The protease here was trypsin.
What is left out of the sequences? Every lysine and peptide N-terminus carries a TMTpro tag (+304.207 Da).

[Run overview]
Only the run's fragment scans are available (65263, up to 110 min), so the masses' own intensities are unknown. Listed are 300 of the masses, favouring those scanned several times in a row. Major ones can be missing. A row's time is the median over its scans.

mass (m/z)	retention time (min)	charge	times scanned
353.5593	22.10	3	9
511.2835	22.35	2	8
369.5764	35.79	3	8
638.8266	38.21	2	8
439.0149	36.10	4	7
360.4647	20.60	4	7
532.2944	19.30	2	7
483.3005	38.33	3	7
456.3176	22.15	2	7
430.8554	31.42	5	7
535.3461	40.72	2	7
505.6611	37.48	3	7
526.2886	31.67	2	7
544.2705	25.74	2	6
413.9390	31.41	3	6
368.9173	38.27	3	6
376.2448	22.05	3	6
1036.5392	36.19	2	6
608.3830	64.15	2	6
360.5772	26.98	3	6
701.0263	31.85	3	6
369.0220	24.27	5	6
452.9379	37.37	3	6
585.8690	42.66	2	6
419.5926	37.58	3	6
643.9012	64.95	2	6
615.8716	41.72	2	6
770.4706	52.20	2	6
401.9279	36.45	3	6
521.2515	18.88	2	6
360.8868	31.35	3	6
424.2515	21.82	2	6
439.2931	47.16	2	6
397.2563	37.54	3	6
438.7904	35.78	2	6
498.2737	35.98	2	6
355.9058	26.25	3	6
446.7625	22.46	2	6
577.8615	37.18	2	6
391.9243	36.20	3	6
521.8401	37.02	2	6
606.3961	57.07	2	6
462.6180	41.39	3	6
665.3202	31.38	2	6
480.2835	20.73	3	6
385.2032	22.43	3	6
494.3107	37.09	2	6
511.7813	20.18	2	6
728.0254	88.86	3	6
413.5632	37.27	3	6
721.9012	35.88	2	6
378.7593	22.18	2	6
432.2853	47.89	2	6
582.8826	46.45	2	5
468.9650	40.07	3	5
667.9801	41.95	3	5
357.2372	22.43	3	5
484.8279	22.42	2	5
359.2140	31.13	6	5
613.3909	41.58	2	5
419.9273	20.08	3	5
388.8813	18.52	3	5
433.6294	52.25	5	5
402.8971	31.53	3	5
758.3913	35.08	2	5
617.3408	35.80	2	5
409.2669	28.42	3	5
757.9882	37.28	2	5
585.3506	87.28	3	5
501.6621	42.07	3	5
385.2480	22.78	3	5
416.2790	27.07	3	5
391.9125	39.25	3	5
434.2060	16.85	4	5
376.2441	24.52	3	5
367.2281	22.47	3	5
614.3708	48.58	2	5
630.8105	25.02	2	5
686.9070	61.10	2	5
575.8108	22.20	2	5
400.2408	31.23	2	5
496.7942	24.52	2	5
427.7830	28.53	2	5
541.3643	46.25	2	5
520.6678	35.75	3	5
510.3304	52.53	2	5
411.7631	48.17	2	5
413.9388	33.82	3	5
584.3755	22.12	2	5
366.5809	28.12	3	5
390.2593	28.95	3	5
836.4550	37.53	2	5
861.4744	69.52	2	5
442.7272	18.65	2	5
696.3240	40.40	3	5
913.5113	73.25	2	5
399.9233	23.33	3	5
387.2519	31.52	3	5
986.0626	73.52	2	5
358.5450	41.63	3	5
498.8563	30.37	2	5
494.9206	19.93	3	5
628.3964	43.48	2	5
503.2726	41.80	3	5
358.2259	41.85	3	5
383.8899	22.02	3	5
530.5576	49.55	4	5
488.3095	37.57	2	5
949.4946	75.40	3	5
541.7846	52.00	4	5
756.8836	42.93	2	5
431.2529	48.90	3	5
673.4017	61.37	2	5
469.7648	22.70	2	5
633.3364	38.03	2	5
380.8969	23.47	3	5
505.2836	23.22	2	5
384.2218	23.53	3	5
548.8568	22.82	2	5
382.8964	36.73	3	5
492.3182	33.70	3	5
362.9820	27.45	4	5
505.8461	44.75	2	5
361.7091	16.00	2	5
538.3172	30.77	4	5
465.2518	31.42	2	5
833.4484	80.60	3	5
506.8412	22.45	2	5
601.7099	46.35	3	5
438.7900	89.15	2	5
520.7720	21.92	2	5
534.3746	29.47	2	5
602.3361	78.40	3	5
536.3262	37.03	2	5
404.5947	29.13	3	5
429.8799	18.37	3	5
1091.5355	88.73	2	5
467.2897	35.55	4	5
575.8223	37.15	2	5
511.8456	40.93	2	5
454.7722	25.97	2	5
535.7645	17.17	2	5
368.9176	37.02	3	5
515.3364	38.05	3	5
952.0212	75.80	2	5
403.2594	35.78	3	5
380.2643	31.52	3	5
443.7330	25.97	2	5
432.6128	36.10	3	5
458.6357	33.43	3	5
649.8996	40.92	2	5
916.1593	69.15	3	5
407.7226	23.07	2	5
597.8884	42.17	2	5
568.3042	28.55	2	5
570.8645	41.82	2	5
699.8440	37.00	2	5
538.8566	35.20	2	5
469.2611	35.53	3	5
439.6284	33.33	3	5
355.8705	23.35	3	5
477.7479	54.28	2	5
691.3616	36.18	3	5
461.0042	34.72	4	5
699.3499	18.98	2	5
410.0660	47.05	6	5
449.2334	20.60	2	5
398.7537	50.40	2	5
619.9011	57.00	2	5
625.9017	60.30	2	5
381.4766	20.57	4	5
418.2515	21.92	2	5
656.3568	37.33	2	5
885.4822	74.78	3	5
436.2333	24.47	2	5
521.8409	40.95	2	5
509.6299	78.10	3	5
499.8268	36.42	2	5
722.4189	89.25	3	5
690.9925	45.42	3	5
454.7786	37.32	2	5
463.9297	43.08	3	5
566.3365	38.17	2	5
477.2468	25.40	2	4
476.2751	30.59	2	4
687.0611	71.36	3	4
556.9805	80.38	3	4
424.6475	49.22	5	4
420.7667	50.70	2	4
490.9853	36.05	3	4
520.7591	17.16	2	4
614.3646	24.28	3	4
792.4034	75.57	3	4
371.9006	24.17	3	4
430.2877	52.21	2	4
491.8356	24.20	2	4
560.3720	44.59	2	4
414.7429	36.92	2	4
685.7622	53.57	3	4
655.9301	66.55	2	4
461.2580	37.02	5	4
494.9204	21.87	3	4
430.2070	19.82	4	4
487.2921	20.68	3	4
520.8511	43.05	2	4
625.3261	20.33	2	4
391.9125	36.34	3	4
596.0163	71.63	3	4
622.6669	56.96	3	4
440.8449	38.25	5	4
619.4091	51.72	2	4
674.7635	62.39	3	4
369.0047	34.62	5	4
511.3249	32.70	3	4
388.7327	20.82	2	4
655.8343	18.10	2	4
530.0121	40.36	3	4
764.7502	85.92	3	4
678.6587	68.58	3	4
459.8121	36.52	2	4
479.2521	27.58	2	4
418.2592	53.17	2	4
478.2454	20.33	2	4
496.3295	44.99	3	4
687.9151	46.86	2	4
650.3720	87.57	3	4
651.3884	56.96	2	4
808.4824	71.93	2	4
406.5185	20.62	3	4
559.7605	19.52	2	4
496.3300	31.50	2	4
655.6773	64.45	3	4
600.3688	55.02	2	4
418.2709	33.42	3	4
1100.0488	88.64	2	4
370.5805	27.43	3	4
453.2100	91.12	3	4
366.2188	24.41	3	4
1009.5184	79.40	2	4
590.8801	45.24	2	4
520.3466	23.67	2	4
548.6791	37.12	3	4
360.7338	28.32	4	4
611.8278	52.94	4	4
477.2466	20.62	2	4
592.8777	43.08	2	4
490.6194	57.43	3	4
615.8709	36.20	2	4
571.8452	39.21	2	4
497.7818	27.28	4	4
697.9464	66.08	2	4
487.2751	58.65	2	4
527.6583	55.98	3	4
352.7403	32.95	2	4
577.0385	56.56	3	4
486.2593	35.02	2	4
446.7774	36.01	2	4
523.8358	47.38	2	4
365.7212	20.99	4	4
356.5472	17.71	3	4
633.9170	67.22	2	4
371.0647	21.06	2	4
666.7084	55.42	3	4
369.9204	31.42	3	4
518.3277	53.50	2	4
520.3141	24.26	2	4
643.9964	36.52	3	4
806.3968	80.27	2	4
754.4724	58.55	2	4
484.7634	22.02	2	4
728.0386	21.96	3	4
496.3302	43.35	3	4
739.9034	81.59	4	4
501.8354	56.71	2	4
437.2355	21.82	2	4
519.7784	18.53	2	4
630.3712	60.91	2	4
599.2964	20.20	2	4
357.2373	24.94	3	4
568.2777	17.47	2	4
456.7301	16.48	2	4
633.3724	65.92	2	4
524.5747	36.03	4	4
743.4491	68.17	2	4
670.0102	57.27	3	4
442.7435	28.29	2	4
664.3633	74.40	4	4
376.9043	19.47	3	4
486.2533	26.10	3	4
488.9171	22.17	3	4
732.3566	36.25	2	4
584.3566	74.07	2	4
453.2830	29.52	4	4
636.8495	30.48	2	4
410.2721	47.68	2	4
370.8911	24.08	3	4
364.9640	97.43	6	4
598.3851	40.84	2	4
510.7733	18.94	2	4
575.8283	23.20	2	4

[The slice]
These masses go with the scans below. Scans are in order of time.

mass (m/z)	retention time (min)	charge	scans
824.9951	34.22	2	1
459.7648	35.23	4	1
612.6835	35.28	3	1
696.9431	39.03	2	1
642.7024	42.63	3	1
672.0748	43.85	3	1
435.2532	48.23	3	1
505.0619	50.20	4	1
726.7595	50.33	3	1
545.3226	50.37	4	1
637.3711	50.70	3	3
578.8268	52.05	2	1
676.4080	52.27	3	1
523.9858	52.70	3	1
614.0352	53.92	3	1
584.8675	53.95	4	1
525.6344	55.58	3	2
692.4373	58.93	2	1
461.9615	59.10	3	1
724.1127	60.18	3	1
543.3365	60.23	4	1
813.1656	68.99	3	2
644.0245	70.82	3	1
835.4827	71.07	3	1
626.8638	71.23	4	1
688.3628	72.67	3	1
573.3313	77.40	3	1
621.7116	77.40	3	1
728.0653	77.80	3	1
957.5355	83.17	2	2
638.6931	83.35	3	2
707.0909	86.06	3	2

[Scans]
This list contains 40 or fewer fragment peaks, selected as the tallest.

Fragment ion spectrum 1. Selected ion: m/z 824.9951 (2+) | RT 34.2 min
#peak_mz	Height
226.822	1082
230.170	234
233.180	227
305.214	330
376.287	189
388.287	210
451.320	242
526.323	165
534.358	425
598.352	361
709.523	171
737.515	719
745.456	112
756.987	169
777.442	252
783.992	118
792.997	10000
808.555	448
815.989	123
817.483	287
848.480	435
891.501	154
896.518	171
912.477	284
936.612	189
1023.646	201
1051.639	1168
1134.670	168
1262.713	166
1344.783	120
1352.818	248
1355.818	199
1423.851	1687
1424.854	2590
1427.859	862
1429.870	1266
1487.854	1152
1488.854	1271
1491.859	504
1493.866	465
Peptide: KAGADM[Oxidation]K - 0.90
Annotated peaks:
305.214: tag ion
451.320: y1
526.323: b5^2
534.358: y2-CH4SO
598.352: y2
709.523: a1
737.515: b1
777.442: y5-CH4SO
792.997: prec-CH4SO^2
808.555: b2
815.989: prec-H2O^2
848.480: y6-CH4SO
912.477: y6
936.612: b4
1023.646: a5
1051.639: b5
1134.670: b6-CH4SO

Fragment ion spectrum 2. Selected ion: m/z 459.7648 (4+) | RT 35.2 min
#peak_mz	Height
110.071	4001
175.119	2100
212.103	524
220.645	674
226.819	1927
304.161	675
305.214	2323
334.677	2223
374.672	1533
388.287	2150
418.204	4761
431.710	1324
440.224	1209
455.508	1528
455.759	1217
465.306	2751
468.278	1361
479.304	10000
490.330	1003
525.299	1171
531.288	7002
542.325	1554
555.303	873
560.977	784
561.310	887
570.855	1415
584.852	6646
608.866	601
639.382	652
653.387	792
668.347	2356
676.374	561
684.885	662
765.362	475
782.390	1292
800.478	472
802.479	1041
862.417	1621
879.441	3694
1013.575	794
Peptide: YGKPNHLNER - 0.99
Annotated peaks:
110.071: imm H
175.119: y1
212.103: int. PN
304.161: y2
305.214: tag ion
334.677: y5^2
418.204: y3
431.710: y7-NH3^2
440.224: y7^2
455.508: prec-NH3^4
455.759: prec-NH3^4 M+1
468.278: b1
479.304: b3^2
490.330: int. GK
525.299: b2
531.288: y4
584.852: b5^2
653.387: b6^2
668.347: y5
676.374: y9-NH3^2
684.885: y9^2
765.362: y6-NH3
782.390: y6
862.417: y7-NH3
879.441: y7

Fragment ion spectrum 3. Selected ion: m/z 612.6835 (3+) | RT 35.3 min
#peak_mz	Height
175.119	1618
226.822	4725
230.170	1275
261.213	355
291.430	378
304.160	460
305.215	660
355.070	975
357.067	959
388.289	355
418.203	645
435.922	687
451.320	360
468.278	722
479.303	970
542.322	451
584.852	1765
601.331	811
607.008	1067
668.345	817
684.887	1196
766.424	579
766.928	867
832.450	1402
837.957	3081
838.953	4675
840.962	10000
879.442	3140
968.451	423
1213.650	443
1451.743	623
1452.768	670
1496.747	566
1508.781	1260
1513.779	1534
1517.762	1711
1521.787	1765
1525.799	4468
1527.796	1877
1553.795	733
The same neutral mass as scan 2, at another charge and at about the same time. Shared peaks include scan 2's b3^2, b5^2, y1, y2, y3, y5, y7 and y9^2.
Peptide: YGKPNHLNER - 0.99
Annotated peaks:
175.119: y1
304.160: y2
305.215: tag ion
418.203: y3
468.278: b1
479.303: b3^2
584.852: b5^2
607.008: prec-NH3^3
668.345: y5
684.887: y9^2
879.442: y7

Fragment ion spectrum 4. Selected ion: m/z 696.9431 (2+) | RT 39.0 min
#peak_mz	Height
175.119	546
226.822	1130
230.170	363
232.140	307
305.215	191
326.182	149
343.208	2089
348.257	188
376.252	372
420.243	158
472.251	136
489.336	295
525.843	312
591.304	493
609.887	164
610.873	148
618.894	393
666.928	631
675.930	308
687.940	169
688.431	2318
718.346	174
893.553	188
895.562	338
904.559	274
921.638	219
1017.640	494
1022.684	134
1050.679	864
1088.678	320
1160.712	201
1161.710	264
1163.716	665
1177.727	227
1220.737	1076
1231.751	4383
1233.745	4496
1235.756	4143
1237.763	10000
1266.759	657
Peptide: ALKEPAR - 0.98
Annotated peaks:
175.119: y1
305.215: tag ion
326.182: y3-NH3
343.208: y3
348.257: a1
376.252: b1
472.251: y4
489.336: b2
525.843: b4^2
609.887: b6^2
687.940: prec-H2O^2
688.431: prec-NH3^2
904.559: y5
921.638: b3
1017.640: y6
1022.684: a4
1050.679: b4

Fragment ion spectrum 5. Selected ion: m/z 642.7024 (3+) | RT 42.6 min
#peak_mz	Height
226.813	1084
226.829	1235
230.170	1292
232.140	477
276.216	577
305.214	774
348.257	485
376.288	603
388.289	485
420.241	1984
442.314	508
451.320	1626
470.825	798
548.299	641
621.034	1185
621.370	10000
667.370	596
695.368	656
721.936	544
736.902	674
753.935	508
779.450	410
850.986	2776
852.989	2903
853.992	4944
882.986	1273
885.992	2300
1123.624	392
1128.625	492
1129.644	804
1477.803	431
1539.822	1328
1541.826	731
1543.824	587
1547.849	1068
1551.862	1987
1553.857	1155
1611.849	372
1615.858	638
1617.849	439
Peptide: DQFNSM[Oxidation]KK - 0.90
Annotated peaks:
305.214: tag ion
420.241: b1
442.314: y2^2
451.320: y1
548.299: b2
621.370: prec-CH4SO^3
667.370: a3
695.368: b3
721.936: y7-CH4SO^2
753.935: y7^2

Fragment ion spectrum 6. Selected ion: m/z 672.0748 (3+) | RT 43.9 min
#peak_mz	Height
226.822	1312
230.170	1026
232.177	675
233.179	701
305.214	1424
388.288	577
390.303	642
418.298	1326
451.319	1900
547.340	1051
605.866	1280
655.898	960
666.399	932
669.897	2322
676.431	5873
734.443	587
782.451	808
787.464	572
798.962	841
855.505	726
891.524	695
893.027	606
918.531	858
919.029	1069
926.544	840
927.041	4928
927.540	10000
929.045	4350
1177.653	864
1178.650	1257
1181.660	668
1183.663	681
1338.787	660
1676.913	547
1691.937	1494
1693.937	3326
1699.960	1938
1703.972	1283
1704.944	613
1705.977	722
Peptide: LESGSKQPQK - 0.99
Annotated peaks:
305.214: tag ion
390.303: a1
418.298: b1
451.319: y1
547.340: b2
605.866: b6^2
666.399: prec-NH3^3
669.897: b7^2
676.431: y3
734.443: y8^2
782.451: b9^2
787.464: y4-NH3
798.962: y9^2
1338.787: b7

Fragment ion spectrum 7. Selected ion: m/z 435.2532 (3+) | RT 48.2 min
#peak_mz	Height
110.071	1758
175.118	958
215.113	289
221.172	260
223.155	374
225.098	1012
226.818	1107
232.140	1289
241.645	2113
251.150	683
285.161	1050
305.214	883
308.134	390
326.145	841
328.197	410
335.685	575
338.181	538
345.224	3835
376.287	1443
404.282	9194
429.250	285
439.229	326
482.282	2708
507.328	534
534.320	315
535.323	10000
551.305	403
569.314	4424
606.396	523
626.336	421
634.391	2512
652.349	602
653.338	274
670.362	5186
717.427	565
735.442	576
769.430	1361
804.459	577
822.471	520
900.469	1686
Peptide: VMVTSHLGR - 0.99
Annotated peaks:
110.071: imm H
175.118: y1
215.113: y2-NH3
223.155: int. HL-CO
225.098: int. SH
232.140: y2
241.645: y4^2
251.150: int. HL
285.161: y5^2
305.214: tag ion
308.134: int. TSH-H2O
326.145: int. TSH
328.197: y3-NH3
335.685: y6^2
338.181: int. SHL
345.224: y3
376.287: a1
404.282: b1
429.250: prec-H2O^3
439.229: int. TSHL
482.282: y4
507.328: a2
535.323: b2
551.305: y5-H2O
569.314: y5
606.396: a3
634.391: b3
652.349: y6-H2O
653.338: y6-NH3
670.362: y6
717.427: b4-H2O
735.442: b4
769.430: y7
804.459: b5-H2O
822.471: b5
900.469: y8

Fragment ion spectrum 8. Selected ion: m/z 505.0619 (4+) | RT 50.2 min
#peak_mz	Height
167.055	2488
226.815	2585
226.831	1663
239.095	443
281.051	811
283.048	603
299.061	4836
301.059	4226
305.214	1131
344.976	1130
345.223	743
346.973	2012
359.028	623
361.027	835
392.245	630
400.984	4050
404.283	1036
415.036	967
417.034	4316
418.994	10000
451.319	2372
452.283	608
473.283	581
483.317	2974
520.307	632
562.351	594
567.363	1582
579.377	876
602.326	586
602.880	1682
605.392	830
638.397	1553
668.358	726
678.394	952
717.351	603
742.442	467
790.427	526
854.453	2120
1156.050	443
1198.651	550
Peptide: VEKPAAAYQK - 0.99
Annotated peaks:
305.214: tag ion
404.283: b1
451.319: y1
483.317: b3^2
562.351: y2-NH3
567.363: b5^2
579.377: y2
602.880: b6^2
638.397: b7^2
742.442: y3

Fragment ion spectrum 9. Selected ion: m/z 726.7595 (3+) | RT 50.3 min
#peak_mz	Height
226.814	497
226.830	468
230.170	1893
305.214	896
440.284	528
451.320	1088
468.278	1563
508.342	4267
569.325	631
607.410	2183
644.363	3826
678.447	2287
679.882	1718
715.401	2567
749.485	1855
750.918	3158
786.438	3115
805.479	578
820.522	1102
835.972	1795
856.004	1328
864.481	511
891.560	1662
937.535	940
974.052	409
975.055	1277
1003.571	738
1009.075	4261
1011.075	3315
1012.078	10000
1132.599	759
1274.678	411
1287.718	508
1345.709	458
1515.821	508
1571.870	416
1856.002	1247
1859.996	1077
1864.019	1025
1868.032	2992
Peptide: YTGNKDAAAAVGK - 0.99
Annotated peaks:
305.214: tag ion
440.284: a1
451.320: y1
468.278: b1
508.342: y2
569.325: b2
607.410: y3
644.363: b6^2
678.447: y4
679.882: b7^2
715.401: b8^2
749.485: y5
750.918: b9^2
786.438: b10^2
805.479: y11^2
820.522: y6
835.972: b11^2
856.004: y12^2
864.481: b12^2
891.560: y7
1287.718: b6
1571.870: b10

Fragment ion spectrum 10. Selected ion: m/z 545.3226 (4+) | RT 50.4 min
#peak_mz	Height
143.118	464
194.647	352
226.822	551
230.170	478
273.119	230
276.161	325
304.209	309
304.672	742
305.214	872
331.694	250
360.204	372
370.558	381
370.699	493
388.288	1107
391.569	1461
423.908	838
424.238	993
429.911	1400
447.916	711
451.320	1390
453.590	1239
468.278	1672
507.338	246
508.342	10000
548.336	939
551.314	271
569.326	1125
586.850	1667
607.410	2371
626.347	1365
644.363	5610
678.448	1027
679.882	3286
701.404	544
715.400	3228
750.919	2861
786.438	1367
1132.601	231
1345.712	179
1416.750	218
The same neutral mass as scan 9, at another charge and at about the same time. Shared peaks include scan 9's b7^2, b8^2, b9^2, b10^2, y1, y2, y3 and y4.
Peptide: YTGNKDAAAAVGK - 0.99
Annotated peaks:
273.119: int. TGN
304.209: y3^2
305.214: tag ion
451.320: y1
468.278: b1
508.342: y2
548.336: int. KD
551.314: b2-H2O
569.326: b2
586.850: b5^2
607.410: y3
626.347: b3
644.363: b6^2
678.448: y4
679.882: b7^2
715.400: b8^2
750.919: b9^2
786.438: b10^2

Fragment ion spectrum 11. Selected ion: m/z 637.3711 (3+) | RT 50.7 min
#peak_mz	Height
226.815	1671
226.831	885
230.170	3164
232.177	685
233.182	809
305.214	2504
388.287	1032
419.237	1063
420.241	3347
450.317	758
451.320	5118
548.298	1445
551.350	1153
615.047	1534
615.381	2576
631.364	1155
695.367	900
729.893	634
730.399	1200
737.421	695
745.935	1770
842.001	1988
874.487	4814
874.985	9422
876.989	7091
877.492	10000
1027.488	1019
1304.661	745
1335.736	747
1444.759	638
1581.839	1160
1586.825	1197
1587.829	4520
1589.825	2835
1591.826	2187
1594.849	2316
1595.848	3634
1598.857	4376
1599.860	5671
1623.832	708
Against scan 5, the neutral mass is about 15.99 Da lighter. Shared peaks include that scan's b1, b2, b3 and y1. Shifted by that mass, divided by the ion's charge: scan 5's y7^2 to 745.935.
Peptide: DQFNSMKK - 0.99
Annotated peaks:
305.214: tag ion
420.241: b1
451.320: y1
548.298: b2
551.350: y4^2
631.364: prec-H2O^3
695.367: b3
730.399: b7^2
737.421: y7-NH3^2
745.935: y7^2
1027.488: b6

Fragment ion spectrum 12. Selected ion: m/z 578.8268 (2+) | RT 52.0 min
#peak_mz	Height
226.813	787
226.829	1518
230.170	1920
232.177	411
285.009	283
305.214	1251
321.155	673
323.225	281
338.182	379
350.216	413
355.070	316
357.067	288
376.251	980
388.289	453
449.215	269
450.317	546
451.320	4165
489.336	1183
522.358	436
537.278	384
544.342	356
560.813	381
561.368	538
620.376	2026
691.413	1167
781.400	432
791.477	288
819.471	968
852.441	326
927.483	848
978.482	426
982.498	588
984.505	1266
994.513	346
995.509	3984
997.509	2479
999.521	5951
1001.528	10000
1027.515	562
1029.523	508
Peptide: ALMAQYR - 0.98
Annotated peaks:
305.214: tag ion
321.155: y2-NH3
338.182: y2
376.251: b1
449.215: y3-NH3
489.336: b2
537.278: y4
620.376: b3
691.413: b4
781.400: y6
791.477: a5
819.471: b5

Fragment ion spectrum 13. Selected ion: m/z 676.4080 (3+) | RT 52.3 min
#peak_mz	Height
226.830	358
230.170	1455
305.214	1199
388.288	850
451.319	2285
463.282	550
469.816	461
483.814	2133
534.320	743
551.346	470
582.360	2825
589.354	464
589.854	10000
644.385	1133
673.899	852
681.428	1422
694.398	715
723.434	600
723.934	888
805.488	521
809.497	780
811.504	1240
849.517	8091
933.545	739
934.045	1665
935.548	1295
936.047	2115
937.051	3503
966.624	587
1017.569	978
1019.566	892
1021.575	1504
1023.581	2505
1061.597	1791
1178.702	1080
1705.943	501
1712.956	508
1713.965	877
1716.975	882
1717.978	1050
Peptide: GTAKPDPAVMK - 0.99
Annotated peaks:
305.214: tag ion
451.319: y1
463.282: b2
483.814: b4^2
534.320: b3
582.360: y2
589.854: b6^2
673.899: b8^2
681.428: y3
723.434: b9^2
723.934: b9^2 M+1
849.517: y5
966.624: b4
1061.597: y7
1178.702: b6

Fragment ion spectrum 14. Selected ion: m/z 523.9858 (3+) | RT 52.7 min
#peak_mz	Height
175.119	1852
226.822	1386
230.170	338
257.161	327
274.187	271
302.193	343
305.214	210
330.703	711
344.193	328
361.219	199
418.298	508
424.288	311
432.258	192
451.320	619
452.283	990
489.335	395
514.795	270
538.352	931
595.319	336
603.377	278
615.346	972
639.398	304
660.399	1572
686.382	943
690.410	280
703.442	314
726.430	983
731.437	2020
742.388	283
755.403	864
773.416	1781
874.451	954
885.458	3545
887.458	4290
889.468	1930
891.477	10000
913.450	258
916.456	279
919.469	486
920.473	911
Peptide: IANGAISTSK - 0.99
Annotated peaks:
305.214: tag ion
418.298: b1
451.320: y1
489.335: b2
538.352: y2
603.377: b3
639.398: y3
660.399: b4
703.442: a5
726.430: y4
731.437: b5

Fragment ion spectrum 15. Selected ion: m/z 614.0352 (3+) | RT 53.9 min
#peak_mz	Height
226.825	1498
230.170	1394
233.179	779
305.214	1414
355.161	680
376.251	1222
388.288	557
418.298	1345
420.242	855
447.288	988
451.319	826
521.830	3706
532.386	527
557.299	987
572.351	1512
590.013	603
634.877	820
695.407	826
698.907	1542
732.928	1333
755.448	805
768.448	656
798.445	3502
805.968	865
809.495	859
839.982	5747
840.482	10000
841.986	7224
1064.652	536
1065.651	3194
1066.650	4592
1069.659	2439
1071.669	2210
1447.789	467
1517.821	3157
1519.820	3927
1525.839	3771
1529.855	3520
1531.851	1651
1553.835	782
Peptide: AAYKPEQLVGR - 0.99
Annotated peaks:
305.214: tag ion
376.251: b1
447.288: b2
521.830: b4^2
572.351: y5
634.877: b6^2
698.907: b7^2
732.928: y10^2
755.448: b8^2
798.445: y7

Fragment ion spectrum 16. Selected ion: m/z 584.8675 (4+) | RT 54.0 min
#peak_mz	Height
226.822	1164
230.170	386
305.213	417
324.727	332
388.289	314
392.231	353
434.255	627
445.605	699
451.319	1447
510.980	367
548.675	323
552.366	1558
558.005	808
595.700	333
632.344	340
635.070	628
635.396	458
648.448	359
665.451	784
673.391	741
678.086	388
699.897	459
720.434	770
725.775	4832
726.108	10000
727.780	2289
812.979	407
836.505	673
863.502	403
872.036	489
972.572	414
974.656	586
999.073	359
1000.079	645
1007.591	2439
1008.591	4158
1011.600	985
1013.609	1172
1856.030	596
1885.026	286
Peptide: EERPNKPVLITK - 0.90
Annotated peaks:
305.213: tag ion
434.255: b1
451.319: y1
552.366: y2
558.005: b9^3
595.700: b10^3
635.070: y11^3
665.451: y3
673.391: b6-NH3^2
836.505: b9^2
974.656: y6

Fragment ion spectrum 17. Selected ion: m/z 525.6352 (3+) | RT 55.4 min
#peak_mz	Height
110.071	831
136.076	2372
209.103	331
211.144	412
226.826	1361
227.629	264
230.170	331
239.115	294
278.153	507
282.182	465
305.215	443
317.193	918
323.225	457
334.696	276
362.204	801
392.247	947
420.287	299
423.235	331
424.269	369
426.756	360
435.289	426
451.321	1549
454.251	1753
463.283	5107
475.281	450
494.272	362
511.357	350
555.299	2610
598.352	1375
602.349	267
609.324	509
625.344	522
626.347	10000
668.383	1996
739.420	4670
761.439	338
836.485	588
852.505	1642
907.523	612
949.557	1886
Peptide: SAYPLALTHAAR - 0.99
Annotated peaks:
110.071: imm H
136.076: imm Y
209.103: int. HA
211.144: int. PL
227.629: y4^2
239.115: int. TH
278.153: y5^2
282.182: int. PLA
305.215: tag ion
317.193: y3
334.696: y6^2
392.247: b1
423.235: int. ALTH
426.756: y8^2
435.289: a2
454.251: y4
463.283: b2
475.281: y9^2
555.299: y5
598.352: a3
626.347: b3
668.383: y6
739.420: y7
836.485: b5
852.505: y8
907.523: b6
949.557: y9

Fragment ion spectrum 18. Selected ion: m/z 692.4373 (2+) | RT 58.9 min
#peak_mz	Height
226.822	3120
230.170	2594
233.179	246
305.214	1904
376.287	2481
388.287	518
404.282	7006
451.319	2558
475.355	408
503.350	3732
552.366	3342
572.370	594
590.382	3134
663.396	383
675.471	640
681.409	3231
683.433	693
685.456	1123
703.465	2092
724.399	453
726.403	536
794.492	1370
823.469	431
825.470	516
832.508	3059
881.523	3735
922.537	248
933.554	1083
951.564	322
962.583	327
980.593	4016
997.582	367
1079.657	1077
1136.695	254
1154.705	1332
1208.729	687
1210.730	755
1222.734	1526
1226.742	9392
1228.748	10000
Peptide: VVSIETK - 0.99
Annotated peaks:
305.214: tag ion
376.287: a1
404.282: b1
451.319: y1
475.355: a2
503.350: b2
552.366: y2
572.370: b3-H2O
590.382: b3
663.396: y3-H2O
675.471: a4
681.409: y3
683.433: prec-H2O^2
685.456: b4-H2O
703.465: b4
794.492: y4
832.508: b5
881.523: y5
933.554: b6
962.583: y6-H2O
980.593: y6

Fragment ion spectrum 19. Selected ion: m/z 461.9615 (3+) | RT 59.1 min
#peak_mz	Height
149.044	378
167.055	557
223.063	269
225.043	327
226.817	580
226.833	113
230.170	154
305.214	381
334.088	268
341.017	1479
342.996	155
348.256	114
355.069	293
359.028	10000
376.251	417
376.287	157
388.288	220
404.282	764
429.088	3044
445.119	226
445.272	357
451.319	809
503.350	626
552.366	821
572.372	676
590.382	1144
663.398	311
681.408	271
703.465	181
The same neutral mass as scan 18, in a different charge state and at about the same time. Shared peaks include scan 18's b1, b2, b3, b4, y1, y2 and y3.
Peptide: VVSIETK - 0.99
Annotated peaks:
305.214: tag ion
376.287: a1
404.282: b1
451.319: y1
503.350: b2
552.366: y2
572.372: b3-H2O
590.382: b3
663.398: y3-H2O
681.408: y3
703.465: b4

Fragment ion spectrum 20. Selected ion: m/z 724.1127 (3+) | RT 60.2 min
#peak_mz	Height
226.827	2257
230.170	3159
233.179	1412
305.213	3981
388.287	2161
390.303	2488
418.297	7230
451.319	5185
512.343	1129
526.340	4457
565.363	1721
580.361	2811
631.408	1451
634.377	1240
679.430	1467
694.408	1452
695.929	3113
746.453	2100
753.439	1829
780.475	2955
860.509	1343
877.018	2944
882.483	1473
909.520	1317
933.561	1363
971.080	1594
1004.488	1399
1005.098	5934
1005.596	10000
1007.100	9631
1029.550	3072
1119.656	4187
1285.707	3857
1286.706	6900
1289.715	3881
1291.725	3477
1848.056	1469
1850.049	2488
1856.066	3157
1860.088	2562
Peptide: IGGSKPLETVEK - 0.99
Annotated peaks:
305.213: tag ion
390.303: a1
418.297: b1
451.319: y1
526.340: b5^2
580.361: y2
631.408: b7^2
679.430: y3
695.929: b8^2
746.453: b9^2
780.475: y4
860.509: b11^2
877.018: y11^2
909.520: y5
1119.656: y7
Probably mixed in: IFESTNK, 2+, precursor 723.92. Ions: b2 565.363, b3 694.408, y4 753.439, b5 882.483, y6 1029.550

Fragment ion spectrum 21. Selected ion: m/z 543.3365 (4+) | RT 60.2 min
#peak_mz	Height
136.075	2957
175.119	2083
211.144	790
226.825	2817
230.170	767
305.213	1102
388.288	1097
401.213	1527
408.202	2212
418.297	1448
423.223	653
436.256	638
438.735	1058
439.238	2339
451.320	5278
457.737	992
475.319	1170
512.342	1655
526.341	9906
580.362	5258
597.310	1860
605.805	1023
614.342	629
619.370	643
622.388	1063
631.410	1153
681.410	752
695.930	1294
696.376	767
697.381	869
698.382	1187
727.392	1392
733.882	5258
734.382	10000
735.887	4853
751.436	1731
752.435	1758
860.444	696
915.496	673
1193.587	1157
Same neutral mass as scan 20, at another charge and at about the same time. Shared peaks include scan 20's b1, b5^2, b7^2, b8^2, y1 and y2.
Peptide: IGGSKPLETVEK - 0.99
Annotated peaks:
305.213: tag ion
418.297: b1
451.320: y1
475.319: b2
526.341: b5^2
580.362: y2
619.370: b4
631.410: b7^2
695.930: b8^2

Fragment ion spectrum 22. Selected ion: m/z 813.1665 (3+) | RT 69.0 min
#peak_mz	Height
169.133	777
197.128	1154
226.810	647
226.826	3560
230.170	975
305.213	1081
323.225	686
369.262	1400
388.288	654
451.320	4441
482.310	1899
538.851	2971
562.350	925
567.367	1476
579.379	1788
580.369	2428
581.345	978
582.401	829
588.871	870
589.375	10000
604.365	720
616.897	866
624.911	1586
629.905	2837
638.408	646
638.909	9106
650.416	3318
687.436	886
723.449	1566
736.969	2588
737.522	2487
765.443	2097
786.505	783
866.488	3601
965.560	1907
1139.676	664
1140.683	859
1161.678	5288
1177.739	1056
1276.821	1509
Peptide: KPEITVPVVTDAQK - 0.99
Annotated peaks:
169.133: int. VP-CO
197.128: int. VP
305.213: tag ion
369.262: b1^2
451.320: y1
482.310: b3^2
538.851: b4^2
562.350: y2-NH3
579.379: y2
580.369: b5-H2O^2
581.345: y8^2
589.375: b5^2
629.905: b6-H2O^2
638.909: b6^2
650.416: y3
687.436: b7^2
736.969: b8^2
737.522: b1
765.443: y4
786.505: b9^2
866.488: y5
965.560: y6
1161.678: y8
1177.739: b5
1276.821: b6

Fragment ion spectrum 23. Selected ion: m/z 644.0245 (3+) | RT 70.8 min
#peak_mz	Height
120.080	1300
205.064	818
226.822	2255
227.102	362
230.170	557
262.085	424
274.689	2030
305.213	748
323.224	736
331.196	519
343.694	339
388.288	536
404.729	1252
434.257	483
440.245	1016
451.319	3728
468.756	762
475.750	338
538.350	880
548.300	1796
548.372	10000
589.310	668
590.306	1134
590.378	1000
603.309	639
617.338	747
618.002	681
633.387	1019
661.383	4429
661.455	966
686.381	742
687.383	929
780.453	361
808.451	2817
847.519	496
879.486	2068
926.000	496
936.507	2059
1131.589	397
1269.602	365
Peptide: ENIFAGM[Oxidation]GELPK - 0.99
Annotated peaks:
120.080: imm F
205.064: int. GM[Oxidation]
262.085: int. GM[Oxidation]G
274.689: y2^2
305.213: tag ion
434.257: b1
451.319: y1
548.300: b2
548.372: y2
633.387: a3
661.383: b3
661.455: y3
780.453: a4
808.451: b4
847.519: y5
879.486: b5
936.507: b6
1269.602: b9

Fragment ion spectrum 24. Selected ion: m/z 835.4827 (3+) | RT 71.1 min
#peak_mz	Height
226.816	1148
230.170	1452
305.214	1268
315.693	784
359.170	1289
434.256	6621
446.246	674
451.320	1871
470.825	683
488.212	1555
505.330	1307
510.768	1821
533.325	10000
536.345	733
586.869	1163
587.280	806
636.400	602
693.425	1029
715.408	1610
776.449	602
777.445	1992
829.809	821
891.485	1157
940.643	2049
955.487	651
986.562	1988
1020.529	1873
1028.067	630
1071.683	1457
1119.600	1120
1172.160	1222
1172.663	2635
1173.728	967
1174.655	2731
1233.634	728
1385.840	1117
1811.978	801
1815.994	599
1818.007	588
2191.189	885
Peptide: EVPFNEVNVTMGKK - 0.99
Annotated peaks:
305.214: tag ion
359.170: int. PFN
434.256: b1
451.320: y1
470.825: y3^2
488.212: int. PFNE
505.330: a2
533.325: b2
536.345: y4^2
586.869: y5^2
587.280: int. PFNEV
636.400: y6^2
693.425: y7^2
777.445: b4
829.809: prec-NH3^3
891.485: b5
940.643: y3
986.562: y12^2
1020.529: b6
1071.683: y4
1119.600: b7
1233.634: b8
1385.840: y7

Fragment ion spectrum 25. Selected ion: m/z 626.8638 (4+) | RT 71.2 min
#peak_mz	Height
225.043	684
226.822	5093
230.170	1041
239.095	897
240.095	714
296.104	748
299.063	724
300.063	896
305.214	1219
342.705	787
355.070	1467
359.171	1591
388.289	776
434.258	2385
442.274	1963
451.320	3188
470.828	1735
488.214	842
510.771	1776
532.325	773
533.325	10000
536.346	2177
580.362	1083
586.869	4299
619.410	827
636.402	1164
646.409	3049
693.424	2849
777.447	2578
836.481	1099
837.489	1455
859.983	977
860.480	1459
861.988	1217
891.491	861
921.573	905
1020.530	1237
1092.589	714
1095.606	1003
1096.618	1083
The same neutral mass as scan 24, at another charge and at about the same time. The peaks in common include that scan's b5, b6, y1, y3^2, y4^2, y5^2, y6^2 and y7^2.
Peptide: EVPFNEVNVTMGKK - 0.99
Annotated peaks:
305.214: tag ion
359.171: int. PFN
434.258: b1
451.320: y1
470.828: y3^2
488.214: int. PFNE
533.325: b2
536.346: y4^2
586.869: y5^2
636.402: y6^2
693.424: y7^2
777.447: b4
891.491: b5
1020.530: b6

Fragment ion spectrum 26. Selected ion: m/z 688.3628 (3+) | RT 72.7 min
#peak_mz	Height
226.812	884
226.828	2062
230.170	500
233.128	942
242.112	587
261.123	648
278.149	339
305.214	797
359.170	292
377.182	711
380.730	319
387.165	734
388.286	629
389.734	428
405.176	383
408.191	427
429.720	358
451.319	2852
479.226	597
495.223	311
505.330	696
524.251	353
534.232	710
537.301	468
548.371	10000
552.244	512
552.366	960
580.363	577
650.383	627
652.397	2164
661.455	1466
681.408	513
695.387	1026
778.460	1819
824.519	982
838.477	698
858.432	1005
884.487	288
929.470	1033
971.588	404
Peptide: SLFWQDGM[Oxidation]PETK - 0.99
Annotated peaks:
305.214: tag ion
380.730: y4-H2O^2
389.734: y4^2
451.319: y1
505.330: b2
552.366: y2
652.397: b3
681.408: y3
778.460: y4
838.477: b4

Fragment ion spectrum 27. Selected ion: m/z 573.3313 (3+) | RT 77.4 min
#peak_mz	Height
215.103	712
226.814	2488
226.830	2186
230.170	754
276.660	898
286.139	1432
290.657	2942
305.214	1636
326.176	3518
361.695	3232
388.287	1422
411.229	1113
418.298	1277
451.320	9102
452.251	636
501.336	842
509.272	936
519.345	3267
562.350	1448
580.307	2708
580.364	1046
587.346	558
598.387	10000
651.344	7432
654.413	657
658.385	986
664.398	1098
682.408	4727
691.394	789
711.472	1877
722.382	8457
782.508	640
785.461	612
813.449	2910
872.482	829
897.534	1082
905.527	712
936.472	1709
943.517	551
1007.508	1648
Peptide: M[Oxidation]GAAAVDALFK - 0.99
Annotated peaks:
215.103: int. VD
286.139: int. AVD
305.214: tag ion
451.320: y1
452.251: b1
509.272: b2
580.307: b3
587.346: b4-CH4SO
598.387: y2
651.344: b4
658.385: b5-CH4SO
711.472: y3
722.382: b5
782.508: y4
872.482: b7-CH4SO
897.534: y5
936.472: b7
943.517: b8-CH4SO
1007.508: b8

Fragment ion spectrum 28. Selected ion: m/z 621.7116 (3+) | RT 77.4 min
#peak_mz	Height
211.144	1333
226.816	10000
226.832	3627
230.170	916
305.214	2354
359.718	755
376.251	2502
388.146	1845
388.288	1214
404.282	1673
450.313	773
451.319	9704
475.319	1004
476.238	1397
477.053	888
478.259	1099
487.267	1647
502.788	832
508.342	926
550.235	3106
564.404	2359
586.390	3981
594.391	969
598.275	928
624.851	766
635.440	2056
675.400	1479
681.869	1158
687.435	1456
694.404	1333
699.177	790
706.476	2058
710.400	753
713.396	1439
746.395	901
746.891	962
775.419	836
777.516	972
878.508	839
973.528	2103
Peptide: APLTGNDLAAALK - 0.99
Annotated peaks:
305.214: tag ion
376.251: b1
388.146: int. TGND
451.319: y1
564.404: y2
586.390: b3
635.440: y3
687.435: b4
706.476: y4
777.516: y5
973.528: b7

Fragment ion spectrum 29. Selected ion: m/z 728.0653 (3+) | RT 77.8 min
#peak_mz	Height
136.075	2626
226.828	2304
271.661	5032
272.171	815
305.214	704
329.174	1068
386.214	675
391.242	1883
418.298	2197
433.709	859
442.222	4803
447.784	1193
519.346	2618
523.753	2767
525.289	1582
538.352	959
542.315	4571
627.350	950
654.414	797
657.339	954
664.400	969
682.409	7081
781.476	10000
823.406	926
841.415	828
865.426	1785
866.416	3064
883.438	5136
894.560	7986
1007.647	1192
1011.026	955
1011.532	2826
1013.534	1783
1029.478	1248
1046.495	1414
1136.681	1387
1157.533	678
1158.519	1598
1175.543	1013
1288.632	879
Peptide: LTYVLIEYPEDGGRPR - 0.99
Annotated peaks:
136.075: imm Y
271.661: y5^2
272.171: y2
305.214: tag ion
329.174: y6^2
418.298: b1
433.709: y8-NH3^2
442.222: y8^2
519.346: b2
523.753: y9^2
525.289: y5-NH3
542.315: y5
654.414: a3
657.339: y6
664.400: b3-H2O
682.409: b3
781.476: b4
865.426: y8-H2O
866.416: y8-NH3
883.438: y8
894.560: b5
1007.647: b6
1029.478: y9-NH3
1046.495: y9
1136.681: b7
1157.533: y10-H2O
1158.519: y10-NH3
1175.543: y10
1288.632: y11

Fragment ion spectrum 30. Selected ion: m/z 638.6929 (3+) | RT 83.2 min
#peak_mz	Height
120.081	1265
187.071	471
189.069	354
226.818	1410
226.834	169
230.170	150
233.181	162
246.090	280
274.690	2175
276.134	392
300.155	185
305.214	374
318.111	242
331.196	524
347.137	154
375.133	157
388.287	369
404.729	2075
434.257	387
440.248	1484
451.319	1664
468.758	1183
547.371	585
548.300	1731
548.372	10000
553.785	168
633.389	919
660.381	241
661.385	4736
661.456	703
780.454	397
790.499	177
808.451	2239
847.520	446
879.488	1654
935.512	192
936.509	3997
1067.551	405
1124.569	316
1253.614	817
Compared with scan 23, this peptide measures about 15.99 Da lighter. Shared peaks include scan 23's b4, b5, b6, y1, y2, y2^2, y3 and y5. Moved by the same mass: that scan's b9 to 1253.614.
Peptide: ENIFAGMGELPK - 0.99
Annotated peaks:
120.081: imm F
187.071: int. GE
189.069: int. GM
246.090: int. GMG
274.690: y2^2
276.134: int. FAG
300.155: int. GEL
305.214: tag ion
318.111: int. MGE
375.133: int. GMGE
434.257: b1
451.319: y1
548.300: b2
548.372: y2
633.389: a3
661.385: b3
661.456: y3
780.454: a4
790.499: y4
808.451: b4
847.520: y5
879.488: b5
936.509: b6
1067.551: b7
1124.569: b8
1253.614: b9

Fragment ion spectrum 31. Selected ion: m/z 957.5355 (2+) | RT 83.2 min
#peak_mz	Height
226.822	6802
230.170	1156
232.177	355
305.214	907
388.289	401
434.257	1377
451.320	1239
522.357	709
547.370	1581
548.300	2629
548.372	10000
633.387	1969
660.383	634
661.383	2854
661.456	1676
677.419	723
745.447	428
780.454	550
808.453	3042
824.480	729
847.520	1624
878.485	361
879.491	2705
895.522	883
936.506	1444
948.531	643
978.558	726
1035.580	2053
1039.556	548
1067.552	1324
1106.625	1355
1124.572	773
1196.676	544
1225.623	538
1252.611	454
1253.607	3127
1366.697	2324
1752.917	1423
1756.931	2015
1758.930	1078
The same neutral mass as scan 30, in a different charge state and at about the same time. Shared peaks include scan 30's b6, b7, b8, b9, y1, y2, y3 and y5.
Peptide: ENIFAGMGELPK - 0.99
Annotated peaks:
305.214: tag ion
434.257: b1
451.320: y1
548.300: b2
548.372: y2
633.387: a3
661.383: b3
661.456: y3
780.454: a4
808.453: b4
847.520: y5
879.491: b5
936.506: b6
948.531: prec-H2O^2
978.558: y6
1035.580: y7
1039.556: a7
1067.552: b7
1106.625: y8
1124.572: b8
1225.623: a9
1253.607: b9
1366.697: b10

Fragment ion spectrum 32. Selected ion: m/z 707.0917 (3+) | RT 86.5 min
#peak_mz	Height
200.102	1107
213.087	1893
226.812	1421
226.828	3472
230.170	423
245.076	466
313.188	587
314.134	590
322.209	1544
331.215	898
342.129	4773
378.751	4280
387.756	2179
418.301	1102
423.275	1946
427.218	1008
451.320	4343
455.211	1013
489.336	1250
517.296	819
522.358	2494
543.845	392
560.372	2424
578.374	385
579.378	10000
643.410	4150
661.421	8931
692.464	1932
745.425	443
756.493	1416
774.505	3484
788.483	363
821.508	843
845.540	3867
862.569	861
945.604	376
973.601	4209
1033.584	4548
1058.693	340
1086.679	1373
Peptide: LAATIAQLPDQ[Deamidated]IGAK - 0.99
Annotated peaks:
200.102: int. AQ
213.087: int. PD
245.076: int. DQ[Deamidated]
313.188: int. IAQ
342.129: int. PDQ[Deamidated]
418.301: b1
451.320: y1
455.211: int. LPDQ[Deamidated]
489.336: b2
517.296: y7^2
522.358: y2
560.372: b3
579.378: y3
643.410: b4-H2O
661.421: b4
692.464: y4
756.493: b5-H2O
774.505: b5
821.508: y5
845.540: b6
945.604: a7
973.601: b7
1033.584: y7
1058.693: a8
1086.679: b8

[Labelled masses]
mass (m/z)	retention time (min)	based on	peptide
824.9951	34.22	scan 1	KAGADM[Oxidation]K
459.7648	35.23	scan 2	YGKPNHLNER
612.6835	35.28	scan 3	YGKPNHLNER
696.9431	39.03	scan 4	ALKEPAR
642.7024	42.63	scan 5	DQFNSM[Oxidation]KK
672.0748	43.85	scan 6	LESGSKQPQK
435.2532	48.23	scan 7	VMVTSHLGR
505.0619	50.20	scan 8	VEKPAAAYQK
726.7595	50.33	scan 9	YTGNKDAAAAVGK
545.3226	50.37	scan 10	YTGNKDAAAAVGK
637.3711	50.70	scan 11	DQFNSMKK
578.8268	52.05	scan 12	ALMAQYR
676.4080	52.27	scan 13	GTAKPDPAVMK
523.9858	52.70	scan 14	IANGAISTSK
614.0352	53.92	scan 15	AAYKPEQLVGR
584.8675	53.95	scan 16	EERPNKPVLITK
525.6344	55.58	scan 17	SAYPLALTHAAR
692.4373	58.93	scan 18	VVSIETK
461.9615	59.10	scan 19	VVSIETK
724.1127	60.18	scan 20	IGGSKPLETVEK
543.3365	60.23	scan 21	IGGSKPLETVEK
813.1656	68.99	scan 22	KPEITVPVVTDAQK
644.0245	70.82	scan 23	ENIFAGM[Oxidation]GELPK
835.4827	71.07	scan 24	EVPFNEVNVTMGKK
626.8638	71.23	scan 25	EVPFNEVNVTMGKK
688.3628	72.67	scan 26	SLFWQDGM[Oxidation]PETK
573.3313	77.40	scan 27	M[Oxidation]GAAAVDALFK
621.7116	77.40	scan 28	APLTGNDLAAALK
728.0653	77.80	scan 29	LTYVLIEYPEDGGRPR
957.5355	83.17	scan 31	ENIFAGMGELPK
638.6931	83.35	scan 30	ENIFAGMGELPK
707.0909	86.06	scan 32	LAATIAQLPDQ[Deamidated]IGAK